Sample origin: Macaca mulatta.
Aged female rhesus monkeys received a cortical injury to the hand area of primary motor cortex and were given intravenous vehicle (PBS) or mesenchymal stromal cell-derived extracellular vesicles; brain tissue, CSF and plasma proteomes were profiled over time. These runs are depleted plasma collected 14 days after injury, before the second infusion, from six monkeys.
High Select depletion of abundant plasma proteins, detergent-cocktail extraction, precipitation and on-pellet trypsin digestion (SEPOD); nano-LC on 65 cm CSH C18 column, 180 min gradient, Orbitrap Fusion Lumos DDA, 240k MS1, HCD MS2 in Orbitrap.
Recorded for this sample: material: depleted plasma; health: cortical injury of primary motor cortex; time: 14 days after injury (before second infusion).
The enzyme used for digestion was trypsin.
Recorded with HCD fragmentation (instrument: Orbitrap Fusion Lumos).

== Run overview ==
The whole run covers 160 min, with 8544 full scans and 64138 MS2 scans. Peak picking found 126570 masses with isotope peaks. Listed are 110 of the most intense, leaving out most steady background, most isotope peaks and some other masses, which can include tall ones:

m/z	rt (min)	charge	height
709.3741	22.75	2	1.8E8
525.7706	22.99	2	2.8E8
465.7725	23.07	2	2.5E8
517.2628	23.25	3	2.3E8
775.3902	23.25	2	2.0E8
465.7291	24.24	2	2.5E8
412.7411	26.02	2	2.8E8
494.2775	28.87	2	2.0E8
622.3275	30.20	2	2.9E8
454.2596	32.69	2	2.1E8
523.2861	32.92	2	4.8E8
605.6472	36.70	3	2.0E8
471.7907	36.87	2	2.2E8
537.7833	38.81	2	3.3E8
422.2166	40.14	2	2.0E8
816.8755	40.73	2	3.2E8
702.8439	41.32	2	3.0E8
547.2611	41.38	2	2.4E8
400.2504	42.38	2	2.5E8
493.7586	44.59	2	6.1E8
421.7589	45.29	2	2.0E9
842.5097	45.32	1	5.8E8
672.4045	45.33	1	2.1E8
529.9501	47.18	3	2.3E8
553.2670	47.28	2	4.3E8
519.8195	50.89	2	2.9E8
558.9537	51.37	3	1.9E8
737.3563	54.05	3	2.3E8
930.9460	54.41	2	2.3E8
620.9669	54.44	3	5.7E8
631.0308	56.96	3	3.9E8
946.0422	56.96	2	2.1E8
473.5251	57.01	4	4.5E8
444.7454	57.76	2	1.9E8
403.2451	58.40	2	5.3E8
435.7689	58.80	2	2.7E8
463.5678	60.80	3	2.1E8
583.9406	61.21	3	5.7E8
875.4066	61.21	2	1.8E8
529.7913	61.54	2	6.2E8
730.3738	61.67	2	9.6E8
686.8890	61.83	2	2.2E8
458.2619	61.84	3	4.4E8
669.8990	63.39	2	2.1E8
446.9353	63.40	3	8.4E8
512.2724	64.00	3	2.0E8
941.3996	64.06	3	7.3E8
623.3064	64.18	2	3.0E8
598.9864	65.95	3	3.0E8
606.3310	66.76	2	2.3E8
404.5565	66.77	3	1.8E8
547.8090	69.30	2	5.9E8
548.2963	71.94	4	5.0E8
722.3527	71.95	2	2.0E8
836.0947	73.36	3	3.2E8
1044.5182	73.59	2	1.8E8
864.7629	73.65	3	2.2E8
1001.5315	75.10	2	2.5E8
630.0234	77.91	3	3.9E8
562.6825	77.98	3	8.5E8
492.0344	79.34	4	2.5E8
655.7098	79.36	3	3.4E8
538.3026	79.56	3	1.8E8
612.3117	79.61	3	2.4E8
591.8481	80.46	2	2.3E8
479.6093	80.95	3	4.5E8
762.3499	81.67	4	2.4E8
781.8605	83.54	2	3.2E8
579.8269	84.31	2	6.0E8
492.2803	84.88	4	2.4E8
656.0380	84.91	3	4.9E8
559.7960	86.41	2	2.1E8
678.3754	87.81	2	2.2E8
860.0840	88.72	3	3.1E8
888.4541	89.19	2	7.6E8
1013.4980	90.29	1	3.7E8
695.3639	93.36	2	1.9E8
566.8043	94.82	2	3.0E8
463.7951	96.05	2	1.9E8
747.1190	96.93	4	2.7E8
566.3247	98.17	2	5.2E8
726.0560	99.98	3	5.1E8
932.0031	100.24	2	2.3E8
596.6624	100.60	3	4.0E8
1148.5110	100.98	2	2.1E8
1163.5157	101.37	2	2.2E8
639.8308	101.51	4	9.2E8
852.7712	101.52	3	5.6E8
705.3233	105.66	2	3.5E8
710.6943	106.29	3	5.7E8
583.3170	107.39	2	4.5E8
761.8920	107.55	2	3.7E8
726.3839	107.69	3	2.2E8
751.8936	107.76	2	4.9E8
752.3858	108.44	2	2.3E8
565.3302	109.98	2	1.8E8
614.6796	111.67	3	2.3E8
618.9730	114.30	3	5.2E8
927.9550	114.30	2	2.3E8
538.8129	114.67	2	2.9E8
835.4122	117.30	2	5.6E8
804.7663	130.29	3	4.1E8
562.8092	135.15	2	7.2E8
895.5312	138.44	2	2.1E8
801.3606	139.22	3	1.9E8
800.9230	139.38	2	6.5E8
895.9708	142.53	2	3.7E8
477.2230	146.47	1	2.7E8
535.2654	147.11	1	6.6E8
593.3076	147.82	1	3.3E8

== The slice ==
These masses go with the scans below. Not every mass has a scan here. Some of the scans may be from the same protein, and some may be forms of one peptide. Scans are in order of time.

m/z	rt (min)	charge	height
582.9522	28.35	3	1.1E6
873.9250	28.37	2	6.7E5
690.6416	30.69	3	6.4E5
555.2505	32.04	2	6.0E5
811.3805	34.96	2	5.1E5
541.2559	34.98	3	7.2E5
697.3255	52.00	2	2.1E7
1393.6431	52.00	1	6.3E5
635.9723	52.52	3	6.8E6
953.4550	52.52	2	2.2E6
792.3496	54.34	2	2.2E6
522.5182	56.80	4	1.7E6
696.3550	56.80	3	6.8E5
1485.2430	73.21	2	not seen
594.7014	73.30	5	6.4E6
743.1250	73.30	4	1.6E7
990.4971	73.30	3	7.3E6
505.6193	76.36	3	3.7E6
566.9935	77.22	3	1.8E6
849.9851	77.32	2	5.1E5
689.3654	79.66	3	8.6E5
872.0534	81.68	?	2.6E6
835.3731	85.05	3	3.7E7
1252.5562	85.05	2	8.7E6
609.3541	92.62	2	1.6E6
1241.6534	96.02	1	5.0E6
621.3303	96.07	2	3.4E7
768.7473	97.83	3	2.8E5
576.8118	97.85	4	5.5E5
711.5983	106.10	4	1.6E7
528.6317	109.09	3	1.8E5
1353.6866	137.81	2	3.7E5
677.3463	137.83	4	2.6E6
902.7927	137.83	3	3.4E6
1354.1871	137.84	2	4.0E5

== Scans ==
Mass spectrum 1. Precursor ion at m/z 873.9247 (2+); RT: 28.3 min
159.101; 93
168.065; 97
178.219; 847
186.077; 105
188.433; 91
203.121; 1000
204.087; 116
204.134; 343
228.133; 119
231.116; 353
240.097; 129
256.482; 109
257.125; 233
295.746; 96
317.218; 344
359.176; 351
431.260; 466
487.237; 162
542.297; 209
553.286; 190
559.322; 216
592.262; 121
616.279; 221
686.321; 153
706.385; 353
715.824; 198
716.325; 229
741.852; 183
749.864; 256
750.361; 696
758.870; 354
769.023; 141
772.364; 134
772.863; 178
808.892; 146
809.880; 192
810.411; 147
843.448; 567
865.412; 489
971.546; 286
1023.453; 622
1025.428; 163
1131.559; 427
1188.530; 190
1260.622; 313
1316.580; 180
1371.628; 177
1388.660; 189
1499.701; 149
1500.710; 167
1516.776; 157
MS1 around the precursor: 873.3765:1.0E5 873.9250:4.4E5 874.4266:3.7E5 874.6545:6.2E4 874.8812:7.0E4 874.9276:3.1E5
Likeliest peptide: MVQQEC(+57.02)KHFQNLGK
Assignment confidence: confident
Peak annotations: 204.134 [y2], 317.218 [y3], 431.260 [y4], 559.322 [y5], 706.385 [y6], 843.448 [y7], 971.546 [y8], 1131.559 [y9], 1260.622 [y10], 1388.660 [y11], 758.870 [y12++], 231.116 [b2], 359.176 [b3], 487.237 [b4], 616.279 [b5], 1188.530 [b9], 1316.580 [b10], 715.824 [b11++], 772.364 [b12++], 542.297 [y5-NH3], 1371.628 [y11-NH3], 686.321 [y11-NH3++], 1499.701 [y12-NH3], 749.864 [y12-H2O++], 750.361 [y12-NH3++], 1023.453 [b8-H2O], 203.121 [a2], 865.412 [precursor-NH3++], 228.133 [internal-VQ], 257.125 [internal-QQ], 716.325 [b11++ M+1], 772.863 [b12++ M+1], 1500.710 [y12-NH3 M+1]

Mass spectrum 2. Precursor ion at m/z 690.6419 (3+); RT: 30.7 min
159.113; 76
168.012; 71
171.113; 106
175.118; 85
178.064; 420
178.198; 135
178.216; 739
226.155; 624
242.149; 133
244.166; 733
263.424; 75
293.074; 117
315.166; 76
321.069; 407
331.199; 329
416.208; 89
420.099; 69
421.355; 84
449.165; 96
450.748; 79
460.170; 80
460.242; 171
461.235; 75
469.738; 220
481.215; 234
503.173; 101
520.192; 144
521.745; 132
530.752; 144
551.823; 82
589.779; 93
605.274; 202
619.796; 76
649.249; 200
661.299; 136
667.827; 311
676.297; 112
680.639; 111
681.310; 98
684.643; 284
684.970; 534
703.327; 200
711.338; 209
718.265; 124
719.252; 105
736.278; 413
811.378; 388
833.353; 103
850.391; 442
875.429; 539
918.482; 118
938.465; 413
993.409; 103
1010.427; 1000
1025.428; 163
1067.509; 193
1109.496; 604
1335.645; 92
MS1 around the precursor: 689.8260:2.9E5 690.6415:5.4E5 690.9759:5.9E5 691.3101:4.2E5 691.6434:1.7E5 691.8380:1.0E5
Likeliest peptide: C(+57.02)C(+57.02)KAESPKVC(+57.02)FNEESPK
Assignment confidence: confident
Peak annotations: 244.166 [y2], 331.199 [y3], 460.242 [y4], 703.327 [y6], 850.391 [y7], 1010.427 [y8], 1109.496 [y9], 667.827 [y11++], 711.338 [y12++], 811.378 [y14++], 875.429 [y15++], 321.069 [b2], 449.165 [b3], 649.249 [b5], 736.278 [b6], 481.215 [b8++], 530.752 [b9++], 226.155 [y2-H2O], 993.409 [y8-NH3], 503.173 [b4-NH3], 718.265 [b6-H2O], 719.252 [b6-NH3], 521.745 [b9-H2O++], 293.074 [a2], 684.643 [precursor-H2O+++], 684.970 [precursor-NH3+++], 460.170 [internal-NEES]

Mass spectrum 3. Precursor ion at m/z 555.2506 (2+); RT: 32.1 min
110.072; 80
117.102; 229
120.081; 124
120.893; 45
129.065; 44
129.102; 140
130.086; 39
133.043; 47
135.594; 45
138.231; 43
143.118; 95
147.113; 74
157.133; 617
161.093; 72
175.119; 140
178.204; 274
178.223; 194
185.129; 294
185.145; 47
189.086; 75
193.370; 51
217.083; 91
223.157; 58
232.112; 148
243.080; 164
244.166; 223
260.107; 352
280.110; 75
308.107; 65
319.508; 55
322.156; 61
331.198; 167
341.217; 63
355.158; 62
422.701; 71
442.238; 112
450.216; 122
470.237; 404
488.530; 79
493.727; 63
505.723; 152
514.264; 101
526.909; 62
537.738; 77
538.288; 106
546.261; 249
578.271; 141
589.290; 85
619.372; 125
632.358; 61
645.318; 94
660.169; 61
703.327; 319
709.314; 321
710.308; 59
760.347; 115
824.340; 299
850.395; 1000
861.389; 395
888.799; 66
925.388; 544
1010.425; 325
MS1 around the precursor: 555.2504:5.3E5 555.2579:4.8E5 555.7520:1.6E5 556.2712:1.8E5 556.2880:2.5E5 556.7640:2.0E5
Relative to scan 2, this peptide measures about 960.42 Da lighter. The peaks in common include that scan's y2, y3, y6, y7 and y8.
Likeliest peptide: VC(+57.02)FNEESPK
Assignment confidence: confident
Peak annotations: 147.113 [y1], 244.166 [y2], 331.198 [y3], 589.290 [y5], 703.327 [y6], 850.395 [y7], 1010.425 [y8], 260.107 [b2], 129.102 [y1-H2O], 130.086 [y1-NH3], 232.112 [a2], 120.081 [imm. F], 133.043 [imm. C(cam)]

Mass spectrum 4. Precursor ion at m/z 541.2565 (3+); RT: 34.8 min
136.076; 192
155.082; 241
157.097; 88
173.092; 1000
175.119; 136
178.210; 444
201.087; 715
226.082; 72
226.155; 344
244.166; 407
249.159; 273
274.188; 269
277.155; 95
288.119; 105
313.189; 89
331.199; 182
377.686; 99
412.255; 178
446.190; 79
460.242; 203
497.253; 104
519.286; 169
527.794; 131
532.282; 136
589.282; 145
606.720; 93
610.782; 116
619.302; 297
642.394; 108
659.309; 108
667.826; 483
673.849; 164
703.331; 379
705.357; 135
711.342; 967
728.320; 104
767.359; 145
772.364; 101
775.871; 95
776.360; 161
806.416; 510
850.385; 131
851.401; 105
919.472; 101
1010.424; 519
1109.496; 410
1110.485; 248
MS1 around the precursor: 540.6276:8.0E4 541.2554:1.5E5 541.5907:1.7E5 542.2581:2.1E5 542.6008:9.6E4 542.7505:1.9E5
Compared with scan 2, this peptide measures about 448.16 Da lighter. Shared peaks include scan 2's y3, y4, y6, y7, y8, y9, y11++ and y12++. Moved by the same mass: scan 2's b5 to 201.087 (b2 here), b6 to 288.119 (b3 here).
Likeliest peptide: AESPKVC(+57.02)FNEESPK
Assignment confidence: confident
Peak annotations: 244.166 [y2], 331.199 [y3], 460.242 [y4], 589.282 [y5], 703.331 [y6], 850.385 [y7], 1010.424 [y8], 1109.496 [y9], 619.302 [y10++], 667.826 [y11++], 711.342 [y12++], 775.871 [y13++], 201.087 [b2], 288.119 [b3], 772.364 [b7], 226.155 [y2-H2O], 313.189 [y3-H2O], 157.097 [y3-H2O++], 610.782 [y10-NH3++], 659.309 [y11-NH3++], 767.359 [y13-NH3++], 377.686 [b7-H2O++], 173.092 [a2], 412.255 [internal-SPKV]

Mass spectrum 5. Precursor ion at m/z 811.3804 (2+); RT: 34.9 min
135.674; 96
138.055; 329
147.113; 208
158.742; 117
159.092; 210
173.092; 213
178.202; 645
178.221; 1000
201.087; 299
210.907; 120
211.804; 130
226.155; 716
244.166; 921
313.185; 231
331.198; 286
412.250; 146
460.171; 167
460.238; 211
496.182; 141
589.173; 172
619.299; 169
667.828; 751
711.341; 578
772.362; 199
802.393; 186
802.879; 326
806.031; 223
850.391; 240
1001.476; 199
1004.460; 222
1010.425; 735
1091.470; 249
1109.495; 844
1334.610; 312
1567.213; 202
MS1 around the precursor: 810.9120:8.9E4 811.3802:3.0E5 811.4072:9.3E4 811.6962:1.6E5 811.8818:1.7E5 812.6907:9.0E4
Same neutral mass as scan 4, in a different charge state and at about the same time. Recurring here: that scan's y3, y4, y7, y8, y9, y10++, y11++ and y12++.
Likeliest peptide: AESPKVC(+57.02)FNEESPK
Assignment confidence: confident
Peak annotations: 147.113 [y1], 244.166 [y2], 331.198 [y3], 460.238 [y4], 850.391 [y7], 1010.425 [y8], 1109.495 [y9], 619.299 [y10++], 667.828 [y11++], 711.341 [y12++], 201.087 [b2], 772.362 [b7], 226.155 [y2-H2O], 313.185 [y3-H2O], 173.092 [a2], 460.171 [internal-NEES]

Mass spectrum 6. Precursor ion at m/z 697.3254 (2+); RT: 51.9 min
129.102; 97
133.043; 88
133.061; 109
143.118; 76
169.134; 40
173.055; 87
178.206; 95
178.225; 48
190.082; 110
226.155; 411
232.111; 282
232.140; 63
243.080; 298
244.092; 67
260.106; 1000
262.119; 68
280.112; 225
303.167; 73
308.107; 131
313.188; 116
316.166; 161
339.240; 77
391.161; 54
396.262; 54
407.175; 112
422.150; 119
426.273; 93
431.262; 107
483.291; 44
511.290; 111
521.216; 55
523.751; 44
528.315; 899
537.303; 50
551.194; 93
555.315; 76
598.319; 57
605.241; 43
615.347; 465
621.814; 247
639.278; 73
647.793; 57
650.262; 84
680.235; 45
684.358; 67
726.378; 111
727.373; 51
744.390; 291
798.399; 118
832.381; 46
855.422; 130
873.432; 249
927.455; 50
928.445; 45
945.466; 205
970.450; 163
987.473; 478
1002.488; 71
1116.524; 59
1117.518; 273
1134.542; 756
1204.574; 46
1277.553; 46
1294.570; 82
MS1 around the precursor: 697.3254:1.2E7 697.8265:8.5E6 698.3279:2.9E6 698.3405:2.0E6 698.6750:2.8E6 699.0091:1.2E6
Relative to scan 3, this peptide measures about 284.15 Da heavier. The peaks in common include scan 3's b2. Shifted by that mass: that scan's y1 to 431.262 (y4 here), y2 to 528.315 (y5 here), y3 to 615.347 (y6 here), y5 to 873.432 (y8 here), y6 to 987.473 (y9 here).
Likeliest peptide: VC(+57.02)FNEESPKIGN
Assignment confidence: confident
Peak annotations: 133.061 [y1], 190.082 [y2], 303.167 [y3], 431.262 [y4], 528.315 [y5], 615.347 [y6], 744.390 [y7], 873.432 [y8], 987.473 [y9], 1134.542 [y10], 1294.570 [y11], 647.793 [y11++], 260.106 [b2], 407.175 [b3], 521.216 [b4], 650.262 [b5], 1204.574 [b10], 173.055 [y2-NH3], 511.290 [y5-NH3], 598.319 [y6-NH3], 726.378 [y7-H2O], 855.422 [y8-H2O], 970.450 [y9-NH3], 1116.524 [y10-H2O], 1117.518 [y10-NH3], 1277.553 [y11-NH3], 639.278 [y11-NH3++], 232.111 [a2], 226.155 [internal-PK], 244.092 [internal-NE], 262.119 [internal-FN], 280.112 [internal-C(+57.02)F-CO], 308.107 [internal-C(+57.02)F], 313.188 [internal-SPK], 339.240 [internal-PKI], 391.161 [internal-FNE], 396.262 [internal-PKIG], 422.150 [internal-C(+57.02)FN], 426.273 [internal-SPKI], 551.194 [internal-C(+57.02)FNE], 133.043 [imm. C(cam)]

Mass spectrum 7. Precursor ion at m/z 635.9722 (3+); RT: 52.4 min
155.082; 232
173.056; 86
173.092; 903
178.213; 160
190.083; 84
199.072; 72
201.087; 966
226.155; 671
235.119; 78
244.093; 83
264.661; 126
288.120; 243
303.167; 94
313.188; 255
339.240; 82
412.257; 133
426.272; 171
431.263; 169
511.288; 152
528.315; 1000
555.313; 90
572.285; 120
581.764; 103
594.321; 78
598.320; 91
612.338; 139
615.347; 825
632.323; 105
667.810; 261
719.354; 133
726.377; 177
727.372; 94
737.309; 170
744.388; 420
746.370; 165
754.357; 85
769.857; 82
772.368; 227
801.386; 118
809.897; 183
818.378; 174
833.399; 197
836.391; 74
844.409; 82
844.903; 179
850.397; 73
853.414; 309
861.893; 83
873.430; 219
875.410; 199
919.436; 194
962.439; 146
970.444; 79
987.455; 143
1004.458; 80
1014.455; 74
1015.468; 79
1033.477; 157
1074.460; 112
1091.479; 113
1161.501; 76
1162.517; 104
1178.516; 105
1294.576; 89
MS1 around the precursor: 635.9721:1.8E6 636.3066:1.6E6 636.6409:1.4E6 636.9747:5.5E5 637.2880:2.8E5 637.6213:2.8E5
Relative to scan 4, this peptide measures about 284.15 Da heavier. Recurring here: scan 4's b2, b3 and b7. Shifted by that mass: that scan's y2 to 528.315 (y5 here), y3 to 615.347 (y6 here), y4 to 744.388 (y7 here), y5 to 873.430 (y8 here), y8 to 1294.576 (y11 here).
Likeliest peptide: AESPKVC(+57.02)FNEESPKIGN
Assignment confidence: confident
Peak annotations: 190.083 [y2], 303.167 [y3], 431.263 [y4], 528.315 [y5], 264.661 [y5++], 615.347 [y6], 744.388 [y7], 873.430 [y8], 1294.576 [y11], 809.897 [y14++], 853.414 [y15++], 201.087 [b2], 288.120 [b3], 612.338 [b6], 772.368 [b7], 919.436 [b8], 1033.477 [b9], 1162.517 [b10], 581.764 [b10++], 173.056 [y2-NH3], 511.288 [y5-NH3], 598.320 [y6-NH3], 726.377 [y7-H2O], 970.444 [y9-NH3], 801.386 [y14-NH3++], 844.409 [y15-H2O++], 844.903 [y15-NH3++], 594.321 [b6-H2O], 754.357 [b7-H2O], 1015.468 [b9-H2O], 173.092 [a2], 226.155 [internal-PK], 244.093 [internal-NE], 313.188 [internal-SPK], 339.240 [internal-PKI], 412.257 [internal-SPKV], 426.272 [internal-SPKI], 632.323 [internal-PKVC(+57.02)F], 746.370 [internal-PKVC(+57.02)FN]

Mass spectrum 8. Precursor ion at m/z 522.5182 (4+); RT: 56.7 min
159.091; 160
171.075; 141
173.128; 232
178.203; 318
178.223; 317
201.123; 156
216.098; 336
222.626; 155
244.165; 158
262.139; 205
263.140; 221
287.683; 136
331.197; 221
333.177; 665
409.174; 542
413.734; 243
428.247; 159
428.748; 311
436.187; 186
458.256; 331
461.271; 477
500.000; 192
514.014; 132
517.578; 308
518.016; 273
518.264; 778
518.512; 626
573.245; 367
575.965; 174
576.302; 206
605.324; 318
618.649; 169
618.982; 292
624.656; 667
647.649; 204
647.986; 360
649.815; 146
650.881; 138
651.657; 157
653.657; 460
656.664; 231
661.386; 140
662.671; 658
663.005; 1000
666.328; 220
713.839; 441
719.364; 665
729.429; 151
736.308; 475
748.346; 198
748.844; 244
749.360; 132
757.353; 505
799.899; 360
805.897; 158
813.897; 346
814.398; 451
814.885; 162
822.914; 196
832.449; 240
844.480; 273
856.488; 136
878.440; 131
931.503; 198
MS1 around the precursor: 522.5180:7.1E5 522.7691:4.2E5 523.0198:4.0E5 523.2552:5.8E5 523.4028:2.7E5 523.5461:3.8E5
Likeliest peptide: TNFAFRRPC(+57.02)FESLKADK
Assignment confidence: confident
Peak annotations: 262.139 [y2], 333.177 [y3], 461.271 [y4], 287.683 [y5++], 661.386 [y6], 331.197 [y6++], 624.656 [y15+++], 662.671 [y16+++], 216.098 [b2], 713.839 [b11++], 757.353 [b12++], 813.897 [b13++], 647.649 [b16+++], 222.626 [y4-NH3++], 719.364 [b6-H2O], 748.346 [b12-H2O++], 748.844 [b12-NH3++], 518.016 [precursor-H2O++++], 518.264 [precursor-NH3++++], 428.247 [internal-LKAD], 518.512 [precursor-NH3++++ M+1], 647.986 [b16+++ M+1], 663.005 [y16+++ M+1], 814.398 [b13++ M+1]
Apparently also in the isolation window: RLGMFNIYHC(+57.02)EK, charge 3, m/z 523.26; its peaks: 436.187 [y3], 458.256 [b4], 573.245 [y4], 605.324 [b5], 736.308 [y5], 832.449 [b7]

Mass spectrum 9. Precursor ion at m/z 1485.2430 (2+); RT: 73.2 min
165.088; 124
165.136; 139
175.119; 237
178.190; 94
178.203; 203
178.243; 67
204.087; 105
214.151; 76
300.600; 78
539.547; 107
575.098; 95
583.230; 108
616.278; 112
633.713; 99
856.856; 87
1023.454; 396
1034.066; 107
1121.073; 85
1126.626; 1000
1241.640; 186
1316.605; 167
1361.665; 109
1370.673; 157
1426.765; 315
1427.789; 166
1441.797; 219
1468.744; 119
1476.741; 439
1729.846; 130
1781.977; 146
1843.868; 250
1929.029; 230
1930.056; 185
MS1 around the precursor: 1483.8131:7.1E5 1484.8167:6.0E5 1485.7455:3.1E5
Compared with scan 1, this peptide measures about 1222.64 Da heavier. Shared peaks include that scan's b5 and b10. Moved by the same mass: that scan's y2 to 1426.765 (y12 here), y5 to 1781.977 (y15 here), y6 to 1929.029 (y16 here).
Likeliest peptide: MVQQEC(+57.02)KHFQNLGKDGLTYQYLIR
Assignment confidence: fairly confident
Peak annotations: 175.119 [y1], 1126.626 [y9], 1241.640 [y10], 1426.765 [y12], 1781.977 [y15], 1929.029 [y16], 616.278 [b5], 1316.605 [b10], 1843.868 [b15], 1361.665 [y22-NH3++], 1023.454 [b8-H2O], 1476.741 [precursor-NH3++]

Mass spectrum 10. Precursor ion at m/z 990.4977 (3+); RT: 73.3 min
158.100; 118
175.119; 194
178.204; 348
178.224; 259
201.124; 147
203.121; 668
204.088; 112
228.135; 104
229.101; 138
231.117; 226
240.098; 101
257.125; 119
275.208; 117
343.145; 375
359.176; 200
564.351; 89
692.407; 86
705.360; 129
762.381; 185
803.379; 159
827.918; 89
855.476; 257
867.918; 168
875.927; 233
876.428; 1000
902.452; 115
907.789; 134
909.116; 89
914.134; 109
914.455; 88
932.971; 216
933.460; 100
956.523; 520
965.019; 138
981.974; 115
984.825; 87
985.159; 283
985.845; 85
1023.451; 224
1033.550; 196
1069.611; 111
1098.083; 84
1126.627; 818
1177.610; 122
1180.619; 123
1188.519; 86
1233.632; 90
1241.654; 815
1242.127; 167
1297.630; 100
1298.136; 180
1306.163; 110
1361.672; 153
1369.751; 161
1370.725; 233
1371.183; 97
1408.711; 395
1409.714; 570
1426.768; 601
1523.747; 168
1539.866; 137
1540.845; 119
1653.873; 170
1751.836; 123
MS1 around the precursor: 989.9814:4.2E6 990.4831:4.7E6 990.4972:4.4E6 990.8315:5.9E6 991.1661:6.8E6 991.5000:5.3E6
The same neutral mass as scan 9, at another charge and at about the same time. The peaks in common include that scan's y1, y9, y10 and y12.
Likeliest peptide: MVQQEC(+57.02)KHFQNLGKDGLTYQYLIR
Assignment confidence: confident
Peak annotations: 175.119 [y1], 564.351 [y4], 692.407 [y5], 855.476 [y6], 956.523 [y7], 1069.611 [y8], 1126.627 [y9], 1241.654 [y10], 1369.751 [y11], 1426.768 [y12], 1539.866 [y13], 965.019 [y16++], 1033.550 [y17++], 1177.610 [y19++], 1242.127 [y20++], 1306.163 [y21++], 231.117 [b2], 359.176 [b3], 1188.519 [b9], 1233.632 [y20-NH3++], 1297.630 [y21-NH3++], 1361.672 [y22-NH3++], 1023.451 [b8-H2O], 203.121 [a2], 984.825 [precursor-NH3+++], 228.135 [internal-VQ], 257.125 [internal-QQ], 985.159 [precursor-NH3+++ M+1], 1298.136 [y21-NH3++ M+1]

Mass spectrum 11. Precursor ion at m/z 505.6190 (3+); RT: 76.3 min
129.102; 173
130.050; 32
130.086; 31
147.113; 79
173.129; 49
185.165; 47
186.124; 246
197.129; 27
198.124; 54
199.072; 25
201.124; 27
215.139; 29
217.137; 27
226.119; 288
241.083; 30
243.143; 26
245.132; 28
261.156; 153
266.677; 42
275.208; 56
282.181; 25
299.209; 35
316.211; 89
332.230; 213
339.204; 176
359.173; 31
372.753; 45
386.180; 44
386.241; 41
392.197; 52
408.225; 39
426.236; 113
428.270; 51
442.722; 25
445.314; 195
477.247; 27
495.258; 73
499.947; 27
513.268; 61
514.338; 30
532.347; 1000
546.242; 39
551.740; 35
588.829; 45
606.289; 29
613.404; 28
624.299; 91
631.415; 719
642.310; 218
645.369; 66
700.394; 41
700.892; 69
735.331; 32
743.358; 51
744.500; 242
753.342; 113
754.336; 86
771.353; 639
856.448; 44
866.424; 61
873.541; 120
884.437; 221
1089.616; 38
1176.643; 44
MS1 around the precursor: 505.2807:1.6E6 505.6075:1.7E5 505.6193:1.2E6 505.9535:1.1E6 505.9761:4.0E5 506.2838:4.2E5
Likeliest peptide: PQLSSEELVSLGKK
Assignment confidence: confident
Peak annotations: 147.113 [y1], 275.208 [y2], 332.230 [y3], 445.314 [y4], 532.347 [y5], 266.677 [y5++], 631.415 [y6], 316.211 [y6++], 744.500 [y7], 372.753 [y7++], 873.541 [y8], 1089.616 [y10], 1176.643 [y11], 588.829 [y11++], 645.369 [y12++], 226.119 [b2], 339.204 [b3], 426.236 [b4], 513.268 [b5], 642.310 [b6], 771.353 [b7], 884.437 [b8], 129.102 [y1-H2O], 130.086 [y1-NH3], 514.338 [y5-H2O], 613.404 [y6-H2O], 428.270 [y8-H2O++], 700.394 [y13-H2O++], 700.892 [y13-NH3++], 408.225 [b4-H2O], 495.258 [b5-H2O], 624.299 [b6-H2O], 753.342 [b7-H2O], 866.424 [b8-H2O], 198.124 [a2], 743.358 [a7], 856.448 [a8], 499.947 [precursor-NH3+++], 173.129 [internal-LS-CO], 186.124 [internal-GK], 201.124 [internal-LS], 299.209 [internal-LGK], 386.241 [internal-SLGK]

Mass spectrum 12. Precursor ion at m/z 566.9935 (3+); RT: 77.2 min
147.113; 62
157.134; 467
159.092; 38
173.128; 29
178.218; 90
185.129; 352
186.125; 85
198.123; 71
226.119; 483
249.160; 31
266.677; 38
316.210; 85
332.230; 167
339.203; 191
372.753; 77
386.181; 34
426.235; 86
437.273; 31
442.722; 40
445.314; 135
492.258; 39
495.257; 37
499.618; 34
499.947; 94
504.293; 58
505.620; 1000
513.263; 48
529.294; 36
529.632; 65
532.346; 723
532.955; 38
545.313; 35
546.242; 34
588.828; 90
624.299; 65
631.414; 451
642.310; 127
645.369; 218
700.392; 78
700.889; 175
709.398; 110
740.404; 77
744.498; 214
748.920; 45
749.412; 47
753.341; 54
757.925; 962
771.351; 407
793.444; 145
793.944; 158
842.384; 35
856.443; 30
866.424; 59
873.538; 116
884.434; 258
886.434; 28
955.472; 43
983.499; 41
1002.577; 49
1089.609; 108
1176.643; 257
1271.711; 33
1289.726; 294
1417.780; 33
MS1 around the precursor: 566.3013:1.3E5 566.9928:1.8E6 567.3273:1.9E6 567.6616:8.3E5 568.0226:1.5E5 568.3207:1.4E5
Compared with scan 11, this peptide measures about 184.12 Da heavier. Shared peaks include scan 11's y6++, y7, y7++, y8, y10, y11, y11++ and y12++. Shifted by that mass: that scan's b7 to 955.472 (b9 here).
Likeliest peptide: IAPQLSSEELVSLGKK
Assignment confidence: confident
Peak annotations: 147.113 [y1], 332.230 [y3], 445.314 [y4], 532.346 [y5], 266.677 [y5++], 631.414 [y6], 316.210 [y6++], 744.498 [y7], 372.753 [y7++], 873.538 [y8], 437.273 [y8++], 1002.577 [y9], 1089.609 [y10], 545.313 [y10++], 1176.643 [y11], 588.828 [y11++], 1289.726 [y12], 645.369 [y12++], 1417.780 [y13], 709.398 [y13++], 757.925 [y14++], 505.620 [y14+++], 793.444 [y15++], 529.294 [y15+++], 185.129 [b2], 955.472 [b9], 1271.711 [y12-H2O], 700.392 [y13-H2O++], 700.889 [y13-NH3++], 748.920 [y14-H2O++], 749.412 [y14-NH3++], 157.134 [a2], 186.125 [internal-GK], 198.123 [internal-PQ-CO], 226.119 [internal-PQ], 339.203 [internal-PQL], 426.235 [internal-PQLS], 513.263 [internal-PQLSS], 642.310 [internal-PQLSSE], 529.632 [y15+++ M+1], 793.944 [y15++ M+1]

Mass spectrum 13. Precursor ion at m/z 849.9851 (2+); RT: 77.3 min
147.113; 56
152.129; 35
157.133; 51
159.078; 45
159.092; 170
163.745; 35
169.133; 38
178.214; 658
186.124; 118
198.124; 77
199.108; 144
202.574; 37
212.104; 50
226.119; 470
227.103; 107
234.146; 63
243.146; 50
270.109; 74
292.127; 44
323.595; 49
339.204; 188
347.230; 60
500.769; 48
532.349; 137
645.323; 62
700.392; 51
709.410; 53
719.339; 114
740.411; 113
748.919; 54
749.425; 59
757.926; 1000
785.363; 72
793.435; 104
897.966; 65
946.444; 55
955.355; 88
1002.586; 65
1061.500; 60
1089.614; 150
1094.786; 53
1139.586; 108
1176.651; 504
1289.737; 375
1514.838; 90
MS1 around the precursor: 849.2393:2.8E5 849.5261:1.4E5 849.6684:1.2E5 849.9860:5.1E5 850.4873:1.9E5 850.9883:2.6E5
Same neutral mass as scan 12, at another charge and at about the same time. The peaks in common include that scan's y5, y9, y10, y11, y12, y13++, y14++ and y15++.
Likeliest peptide: IAPQLSSEELVSLGKK
Assignment confidence: confident
Peak annotations: 147.113 [y1], 532.349 [y5], 1002.586 [y9], 1089.614 [y10], 1176.651 [y11], 1289.737 [y12], 709.410 [y13++], 1514.838 [y14], 757.926 [y14++], 793.435 [y15++], 700.392 [y13-H2O++], 748.919 [y14-H2O++], 749.425 [y14-NH3++], 157.133 [a2], 186.124 [internal-GK], 198.124 [internal-PQ-CO], 226.119 [internal-PQ], 339.204 [internal-PQL]

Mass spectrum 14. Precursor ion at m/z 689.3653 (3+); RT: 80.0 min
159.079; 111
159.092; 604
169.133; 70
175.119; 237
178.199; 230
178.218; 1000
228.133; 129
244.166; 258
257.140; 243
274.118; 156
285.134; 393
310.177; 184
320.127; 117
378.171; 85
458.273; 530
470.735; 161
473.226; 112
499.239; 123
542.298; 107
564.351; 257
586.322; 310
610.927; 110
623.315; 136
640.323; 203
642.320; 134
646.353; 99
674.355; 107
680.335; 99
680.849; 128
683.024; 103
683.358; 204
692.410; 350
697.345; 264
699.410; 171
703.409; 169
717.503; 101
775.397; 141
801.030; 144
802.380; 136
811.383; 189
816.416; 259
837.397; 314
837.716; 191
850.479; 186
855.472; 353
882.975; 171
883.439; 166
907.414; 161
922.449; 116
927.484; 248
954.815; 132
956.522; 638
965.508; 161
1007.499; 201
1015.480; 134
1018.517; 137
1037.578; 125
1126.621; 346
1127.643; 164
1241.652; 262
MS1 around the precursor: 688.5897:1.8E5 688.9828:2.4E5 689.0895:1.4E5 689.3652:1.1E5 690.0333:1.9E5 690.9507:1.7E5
Against scan 10, this peptide measures about 903.40 Da lighter. The peaks in common include scan 10's y1, y4, y5, y6, y7, y9 and y10.
Likeliest peptide: HFQNLGKDGLTYQYLIR
Assignment confidence: confident
Peak annotations: 175.119 [y1], 564.351 [y4], 692.410 [y5], 855.472 [y6], 956.522 [y7], 1126.621 [y9], 1241.652 [y10], 285.134 [b2], 640.323 [b5], 697.345 [b6], 470.735 [b8++], 882.975 [y15-NH3++], 922.449 [b8-H2O], 257.140 [a2], 683.358 [precursor-H2O+++]

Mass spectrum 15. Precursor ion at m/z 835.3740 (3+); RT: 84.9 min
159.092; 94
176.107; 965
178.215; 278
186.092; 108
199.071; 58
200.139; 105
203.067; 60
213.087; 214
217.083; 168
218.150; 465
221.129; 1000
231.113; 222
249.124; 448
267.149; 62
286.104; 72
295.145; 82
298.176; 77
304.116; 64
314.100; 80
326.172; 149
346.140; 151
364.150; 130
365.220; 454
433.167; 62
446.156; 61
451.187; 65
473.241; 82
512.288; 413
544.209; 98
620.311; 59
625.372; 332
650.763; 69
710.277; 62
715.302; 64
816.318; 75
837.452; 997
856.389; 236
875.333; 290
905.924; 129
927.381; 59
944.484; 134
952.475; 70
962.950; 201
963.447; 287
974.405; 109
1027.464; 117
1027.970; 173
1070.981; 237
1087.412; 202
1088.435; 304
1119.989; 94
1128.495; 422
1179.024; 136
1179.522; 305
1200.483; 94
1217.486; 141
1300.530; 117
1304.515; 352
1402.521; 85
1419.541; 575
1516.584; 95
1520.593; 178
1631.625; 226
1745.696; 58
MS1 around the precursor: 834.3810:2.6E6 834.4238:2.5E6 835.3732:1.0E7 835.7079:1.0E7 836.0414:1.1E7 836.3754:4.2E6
Likeliest peptide: FTDSENVC(+57.02)QERDADPDIFFAK
Assignment confidence: confident
Peak annotations: 218.150 [y2], 365.220 [y3], 512.288 [y4], 625.372 [y5], 837.452 [y7], 952.475 [y8], 856.389 [y14++], 905.924 [y15++], 962.950 [y16++], 1027.464 [y17++], 1070.981 [y18++], 1128.495 [y19++], 1179.024 [y20++], 249.124 [b2], 364.150 [b3], 451.187 [b4], 1179.522 [b20++], 200.139 [y2-H2O], 1119.989 [y19-NH3++], 231.113 [b2-H2O], 346.140 [b3-H2O], 433.167 [b4-H2O], 221.129 [a2], 199.071 [internal-TD-H2O], 203.067 [internal-DS], 213.087 [internal-DP], 217.083 [internal-TD], 267.149 [internal-FF-CO], 286.104 [internal-TDS-H2O], 295.145 [internal-FF], 304.116 [internal-TDS], 326.172 [internal-PDI], 446.156 [internal-DSEN], 473.241 [internal-PDIF], 620.311 [internal-PDIFF], 963.447 [y16++ M+1], 1027.970 [y17++ M+1]

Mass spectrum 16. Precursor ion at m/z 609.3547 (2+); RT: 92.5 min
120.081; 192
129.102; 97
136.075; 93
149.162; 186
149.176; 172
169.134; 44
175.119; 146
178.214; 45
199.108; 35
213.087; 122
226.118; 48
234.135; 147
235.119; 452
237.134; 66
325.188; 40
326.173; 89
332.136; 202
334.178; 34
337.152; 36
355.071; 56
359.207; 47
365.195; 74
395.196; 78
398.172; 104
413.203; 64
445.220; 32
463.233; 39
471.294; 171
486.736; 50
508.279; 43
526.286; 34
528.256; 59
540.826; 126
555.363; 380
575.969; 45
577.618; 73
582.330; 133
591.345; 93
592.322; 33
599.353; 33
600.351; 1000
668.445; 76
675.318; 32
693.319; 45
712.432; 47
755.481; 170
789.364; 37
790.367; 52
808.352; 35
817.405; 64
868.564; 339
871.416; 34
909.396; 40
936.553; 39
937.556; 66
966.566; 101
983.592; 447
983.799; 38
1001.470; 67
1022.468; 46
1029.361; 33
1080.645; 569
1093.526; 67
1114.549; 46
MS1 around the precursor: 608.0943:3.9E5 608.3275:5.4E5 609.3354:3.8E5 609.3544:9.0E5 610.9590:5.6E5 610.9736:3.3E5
Likeliest peptide: HPDLSIPGLLR
Assignment confidence: confident
Peak annotations: 175.119 [y1], 555.363 [y5], 668.445 [y6], 755.481 [y7], 868.564 [y8], 983.592 [y9], 1080.645 [y10], 540.826 [y10++], 235.119 [b2], 463.233 [b4], 966.566 [y9-NH3], 332.136 [b3-H2O], 445.220 [b4-H2O], 600.351 [precursor-H2O++], 213.087 [internal-PD], 326.173 [internal-PDL], 413.203 [internal-PDLS], 526.286 [internal-PDLSI]

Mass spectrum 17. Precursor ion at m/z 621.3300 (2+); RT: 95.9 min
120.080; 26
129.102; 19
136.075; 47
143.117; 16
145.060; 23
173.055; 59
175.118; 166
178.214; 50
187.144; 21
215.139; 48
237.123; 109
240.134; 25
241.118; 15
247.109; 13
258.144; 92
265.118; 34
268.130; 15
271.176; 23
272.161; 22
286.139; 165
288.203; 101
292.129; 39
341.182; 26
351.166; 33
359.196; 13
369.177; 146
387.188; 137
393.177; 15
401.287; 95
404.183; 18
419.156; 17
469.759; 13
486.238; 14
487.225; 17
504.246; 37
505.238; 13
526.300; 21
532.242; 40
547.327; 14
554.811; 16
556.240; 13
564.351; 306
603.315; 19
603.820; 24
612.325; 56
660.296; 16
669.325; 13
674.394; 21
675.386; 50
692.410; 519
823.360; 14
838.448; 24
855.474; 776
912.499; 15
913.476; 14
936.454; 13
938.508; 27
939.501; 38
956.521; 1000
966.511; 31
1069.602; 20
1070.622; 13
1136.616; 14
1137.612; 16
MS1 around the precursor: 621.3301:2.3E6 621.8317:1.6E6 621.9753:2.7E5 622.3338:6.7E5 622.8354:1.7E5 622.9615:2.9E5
Compared with scan 14, this peptide measures about 824.43 Da lighter. Shared peaks include scan 14's y1, y4, y5, y6 and y7.
Likeliest peptide: DGLTYQYLIR
Assignment confidence: confident
Peak annotations: 175.118 [y1], 288.203 [y2], 401.287 [y3], 564.351 [y4], 692.410 [y5], 855.474 [y6], 956.521 [y7], 1069.602 [y8], 173.055 [b2], 286.139 [b3], 387.188 [b4], 271.176 [y2-NH3], 547.327 [y4-NH3], 675.386 [y5-NH3], 838.448 [y6-NH3], 938.508 [y7-H2O], 939.501 [y7-NH3], 469.759 [y7-H2O++], 526.300 [y8-H2O++], 554.811 [y9-H2O++], 268.130 [b3-H2O], 369.177 [b4-H2O], 532.242 [b5-H2O], 660.296 [b6-H2O], 823.360 [b7-H2O], 936.454 [b8-H2O], 145.060 [a2], 258.144 [a3], 612.325 [precursor-H2O++], 187.144 [internal-LT-CO], 215.139 [internal-LT], 237.123 [internal-TY-CO], 247.109 [internal-TY-H2O], 265.118 [internal-TY], 272.161 [internal-GLT], 292.129 [internal-YQ], 393.177 [internal-TYQ], 556.240 [internal-TYQY], 136.075 [imm. Y]

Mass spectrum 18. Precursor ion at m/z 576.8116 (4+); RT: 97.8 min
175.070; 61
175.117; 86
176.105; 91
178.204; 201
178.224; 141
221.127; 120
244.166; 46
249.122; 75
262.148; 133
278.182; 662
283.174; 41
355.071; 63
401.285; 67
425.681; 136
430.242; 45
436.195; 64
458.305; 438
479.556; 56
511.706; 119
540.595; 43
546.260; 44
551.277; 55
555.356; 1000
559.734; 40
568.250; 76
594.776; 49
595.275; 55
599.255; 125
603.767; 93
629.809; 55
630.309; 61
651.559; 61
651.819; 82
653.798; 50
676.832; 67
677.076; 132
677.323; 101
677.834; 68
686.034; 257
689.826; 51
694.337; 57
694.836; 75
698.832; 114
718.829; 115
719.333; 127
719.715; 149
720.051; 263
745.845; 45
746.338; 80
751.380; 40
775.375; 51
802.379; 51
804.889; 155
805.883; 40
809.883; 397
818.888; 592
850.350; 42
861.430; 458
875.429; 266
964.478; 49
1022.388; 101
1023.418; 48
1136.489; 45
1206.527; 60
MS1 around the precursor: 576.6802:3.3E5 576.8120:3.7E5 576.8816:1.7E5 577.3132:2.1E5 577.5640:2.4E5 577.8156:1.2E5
Likeliest peptide: FTFEYSRRHPDLSIPGLLR
Assignment confidence: confident
Peak annotations: 175.117 [y1], 401.285 [y3], 458.305 [y4], 555.356 [y5], 278.182 [y5++], 686.034 [y17+++], 719.715 [y18+++], 249.122 [b2], 718.829 [b11++], 479.556 [b11+++], 775.375 [b12++], 818.888 [b13++], 546.260 [b13+++], 875.429 [b14++], 809.883 [b13-H2O++], 221.127 [a2], 719.333 [b11++ M+1], 720.051 [y18+++ M+1]
Apparently also in the isolation window: SSTSPDRIFFHLNAVALGDGGHYTC(+57.02)R, charge 5, m/z 576.48; its peaks: 175.070 [b2], 436.195 [y3], 599.255 [y4], 850.350 [y7], 1206.527 [y11]

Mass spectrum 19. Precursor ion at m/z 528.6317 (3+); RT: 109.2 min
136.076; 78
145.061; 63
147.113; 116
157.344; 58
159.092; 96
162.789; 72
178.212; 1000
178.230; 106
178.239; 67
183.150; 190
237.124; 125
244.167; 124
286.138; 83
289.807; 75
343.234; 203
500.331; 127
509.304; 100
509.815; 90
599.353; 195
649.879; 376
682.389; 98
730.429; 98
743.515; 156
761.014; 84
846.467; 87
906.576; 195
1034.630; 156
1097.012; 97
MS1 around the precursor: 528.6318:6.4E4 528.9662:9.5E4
Against scan 17, the neutral mass is about 342.23 Da heavier. Shared peaks include that scan's b3. Shifted by that mass: scan 17's y3 to 743.515 (y6 here), y4 to 906.576 (y7 here), y5 to 1034.630 (y8 here).
Likeliest peptide: DGLTYQYLIRLTK
Assignment confidence: confident
Peak annotations: 147.113 [y1], 743.515 [y6], 906.576 [y7], 1034.630 [y8], 599.353 [y9++], 649.879 [y10++], 286.138 [b3], 343.234 [y3-H2O], 509.304 [y8-NH3++], 145.061 [a2], 136.076 [imm. Y]

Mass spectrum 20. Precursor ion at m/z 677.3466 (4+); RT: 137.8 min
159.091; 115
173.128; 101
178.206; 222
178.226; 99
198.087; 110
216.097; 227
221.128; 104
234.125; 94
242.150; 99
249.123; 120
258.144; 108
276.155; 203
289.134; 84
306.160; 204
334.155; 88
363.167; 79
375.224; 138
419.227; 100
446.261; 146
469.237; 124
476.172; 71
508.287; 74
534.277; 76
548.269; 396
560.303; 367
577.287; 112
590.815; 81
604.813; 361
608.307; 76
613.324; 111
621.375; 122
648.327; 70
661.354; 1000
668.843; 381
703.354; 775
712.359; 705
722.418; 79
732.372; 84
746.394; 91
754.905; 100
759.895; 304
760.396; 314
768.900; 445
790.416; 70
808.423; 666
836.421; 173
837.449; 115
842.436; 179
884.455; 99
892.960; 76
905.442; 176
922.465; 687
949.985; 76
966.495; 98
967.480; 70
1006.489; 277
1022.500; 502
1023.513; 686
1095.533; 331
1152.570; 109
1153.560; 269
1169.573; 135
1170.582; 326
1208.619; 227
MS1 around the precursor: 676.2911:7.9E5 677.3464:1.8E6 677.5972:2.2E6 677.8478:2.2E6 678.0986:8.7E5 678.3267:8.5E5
Likeliest peptide: LKHELTDEELQSLFTNFTNAVEK
Assignment confidence: confident
Peak annotations: 276.155 [y2], 375.224 [y3], 446.261 [y4], 560.303 [y5], 661.354 [y6], 808.423 [y7], 922.465 [y8], 1023.513 [y9], 1170.582 [y10], 508.287 [b4], 621.375 [b5], 722.418 [b6], 837.449 [b7], 419.227 [b7++], 966.495 [b8], 1095.533 [b9], 548.269 [b9++], 1208.619 [b10], 604.813 [b10++], 668.843 [b11++], 712.359 [b12++], 768.900 [b13++], 842.436 [b14++], 892.960 [b15++], 949.985 [b16++], 258.144 [y2-H2O], 790.416 [y7-H2O], 905.442 [y8-NH3], 1006.489 [y9-NH3], 1152.570 [y10-H2O], 1153.560 [y10-NH3], 577.287 [y10-NH3++], 703.354 [b12-H2O++], 759.895 [b13-H2O++], 198.087 [internal-QS-H2O], 216.097 [internal-QS], 221.128 [internal-FT-CO], 242.150 [internal-LQ], 249.123 [internal-FT], 363.167 [internal-FTN], 760.396 [b13-H2O++ M+1]
Apparently also in the isolation window: WFWDLATGTMK, charge 2, m/z 678.33; its peaks: 334.155 [b2], 608.307 [y6], 836.421 [y8], 1022.500 [y9], 1169.573 [y10]

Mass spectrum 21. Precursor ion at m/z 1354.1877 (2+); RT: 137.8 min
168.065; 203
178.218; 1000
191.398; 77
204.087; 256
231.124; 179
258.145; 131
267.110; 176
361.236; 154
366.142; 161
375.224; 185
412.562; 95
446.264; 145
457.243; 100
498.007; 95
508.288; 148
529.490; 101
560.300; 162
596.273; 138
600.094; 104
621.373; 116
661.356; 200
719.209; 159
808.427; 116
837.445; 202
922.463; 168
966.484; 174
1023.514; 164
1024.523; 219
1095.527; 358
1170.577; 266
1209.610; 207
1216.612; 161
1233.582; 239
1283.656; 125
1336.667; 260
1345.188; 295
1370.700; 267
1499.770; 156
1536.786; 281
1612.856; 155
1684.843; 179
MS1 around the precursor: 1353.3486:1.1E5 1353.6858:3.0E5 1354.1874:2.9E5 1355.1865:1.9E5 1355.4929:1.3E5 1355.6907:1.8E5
Likeliest peptide: LKHELTDEELQSLFTNFTNAVEK via the M+1 peak
Assignment confidence: confident
Peak annotations: 375.224 [y3], 446.264 [y4], 560.300 [y5], 661.356 [y6], 808.427 [y7], 922.463 [y8], 1023.514 [y9], 1170.577 [y10], 1283.656 [y11], 1370.700 [y12], 508.288 [b4], 621.373 [b5], 837.445 [b7], 966.484 [b8], 1095.527 [b9], 1336.667 [b11], 1536.786 [b13], 258.145 [y2-H2O], 361.236 [b3-H2O], 1345.188 [precursor-NH3++], 267.110 [internal-HE], 1024.523 [y9 M+1]

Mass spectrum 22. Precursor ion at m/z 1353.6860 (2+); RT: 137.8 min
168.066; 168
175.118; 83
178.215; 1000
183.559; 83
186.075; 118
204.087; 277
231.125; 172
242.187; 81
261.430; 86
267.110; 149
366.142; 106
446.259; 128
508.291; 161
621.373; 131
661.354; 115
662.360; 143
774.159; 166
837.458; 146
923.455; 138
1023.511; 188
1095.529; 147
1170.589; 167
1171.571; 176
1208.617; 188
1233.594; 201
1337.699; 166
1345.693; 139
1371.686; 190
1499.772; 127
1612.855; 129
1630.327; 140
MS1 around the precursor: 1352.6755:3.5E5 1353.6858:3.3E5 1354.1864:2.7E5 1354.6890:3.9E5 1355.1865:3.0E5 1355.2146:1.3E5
The same neutral mass as scan 20, at another charge and at about the same time. Recurring here: scan 20's b5, b7, b9, b10, y4, y6, y9 and y10.
Likeliest peptide: LKHELTDEELQSLFTNFTNAVEK
Assignment confidence: fairly confident
Peak annotations: 446.259 [y4], 661.354 [y6], 1023.511 [y9], 1170.589 [y10], 242.187 [b2], 508.291 [b4], 621.373 [b5], 837.458 [b7], 1095.529 [b9], 1208.617 [b10]

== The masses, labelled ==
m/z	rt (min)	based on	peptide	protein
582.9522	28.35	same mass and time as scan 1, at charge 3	MVQQEC(+57.02)KHFQNLGK	Alpha-albumin (G7MT38)
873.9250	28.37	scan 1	MVQQEC(+57.02)KHFQNLGK	Alpha-albumin (G7MT38)
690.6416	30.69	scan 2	C(+57.02)C(+57.02)KAESPKVC(+57.02)FNEESPK	Alpha-albumin (G7MT38)
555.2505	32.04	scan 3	VC(+57.02)FNEESPK	Alpha-albumin (G7MT38)
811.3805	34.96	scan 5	AESPKVC(+57.02)FNEESPK	Alpha-albumin (G7MT38)
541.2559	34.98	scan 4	AESPKVC(+57.02)FNEESPK	Alpha-albumin (G7MT38)
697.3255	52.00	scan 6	VC(+57.02)FNEESPKIGN	Alpha-albumin (G7MT38)
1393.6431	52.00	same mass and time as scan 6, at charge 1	VC(+57.02)FNEESPKIGN	Alpha-albumin (G7MT38)
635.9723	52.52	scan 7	AESPKVC(+57.02)FNEESPKIGN	Alpha-albumin (G7MT38)
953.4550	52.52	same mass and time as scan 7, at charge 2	AESPKVC(+57.02)FNEESPKIGN	Alpha-albumin (G7MT38)
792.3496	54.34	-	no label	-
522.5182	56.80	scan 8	TNFAFRRPC(+57.02)FESLKADK	Alpha-albumin (G7MT38)
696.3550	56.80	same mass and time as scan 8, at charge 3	TNFAFRRPC(+57.02)FESLKADK	Alpha-albumin (G7MT38)
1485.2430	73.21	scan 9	MVQQEC(+57.02)KHFQNLGKDGLTYQYLIR	Alpha-albumin (G7MT38)
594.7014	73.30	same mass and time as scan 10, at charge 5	MVQQEC(+57.02)KHFQNLGKDGLTYQYLIR	Alpha-albumin (G7MT38)
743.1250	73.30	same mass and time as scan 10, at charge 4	MVQQEC(+57.02)KHFQNLGKDGLTYQYLIR	Alpha-albumin (G7MT38)
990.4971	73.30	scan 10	MVQQEC(+57.02)KHFQNLGKDGLTYQYLIR	Alpha-albumin (G7MT38)
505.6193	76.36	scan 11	PQLSSEELVSLGKK	Alpha-albumin (G7MT38)
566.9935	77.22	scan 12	IAPQLSSEELVSLGKK	Alpha-albumin (G7MT38)
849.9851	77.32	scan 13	IAPQLSSEELVSLGKK	Alpha-albumin (G7MT38)
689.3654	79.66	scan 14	HFQNLGKDGLTYQYLIR	Alpha-albumin (G7MT38)
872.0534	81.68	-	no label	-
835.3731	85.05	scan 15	FTDSENVC(+57.02)QERDADPDIFFAK	Alpha-albumin (G7MT38)
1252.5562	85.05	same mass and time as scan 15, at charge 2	FTDSENVC(+57.02)QERDADPDIFFAK	Alpha-albumin (G7MT38)
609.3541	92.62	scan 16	HPDLSIPGLLR	Alpha-albumin (G7MT38)
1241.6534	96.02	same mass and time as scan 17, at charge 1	DGLTYQYLIR	Alpha-albumin (G7MT38)
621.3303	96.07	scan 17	DGLTYQYLIR	Alpha-albumin (G7MT38)
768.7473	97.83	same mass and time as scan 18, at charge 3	FTFEYSRRHPDLSIPGLLR	Alpha-albumin (G7MT38)
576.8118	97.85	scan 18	FTFEYSRRHPDLSIPGLLR	Alpha-albumin (G7MT38)
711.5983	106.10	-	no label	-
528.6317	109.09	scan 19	DGLTYQYLIRLTK	Alpha-albumin (G7MT38)
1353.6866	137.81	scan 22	LKHELTDEELQSLFTNFTNAVEK	Alpha-albumin (G7MT38)
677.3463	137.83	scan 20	LKHELTDEELQSLFTNFTNAVEK	Alpha-albumin (G7MT38)
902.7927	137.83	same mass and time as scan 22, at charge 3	LKHELTDEELQSLFTNFTNAVEK	Alpha-albumin (G7MT38)
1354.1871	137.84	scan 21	LKHELTDEELQSLFTNFTNAVEK via the M+1 peak	Alpha-albumin (G7MT38)

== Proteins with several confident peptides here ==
- Scans 1, 2, 3, 4, 5, 6, 7, 8, 9, 10, 11, 12, 13, 14, 15, 16, 17, 18, 19, 20, 21 and 22: 17 peptides of Alpha-albumin (EGK_15801, G7MT38). These scans cover residues 330-369, 408-450, 498-514 and 554-596 of its 596 residues.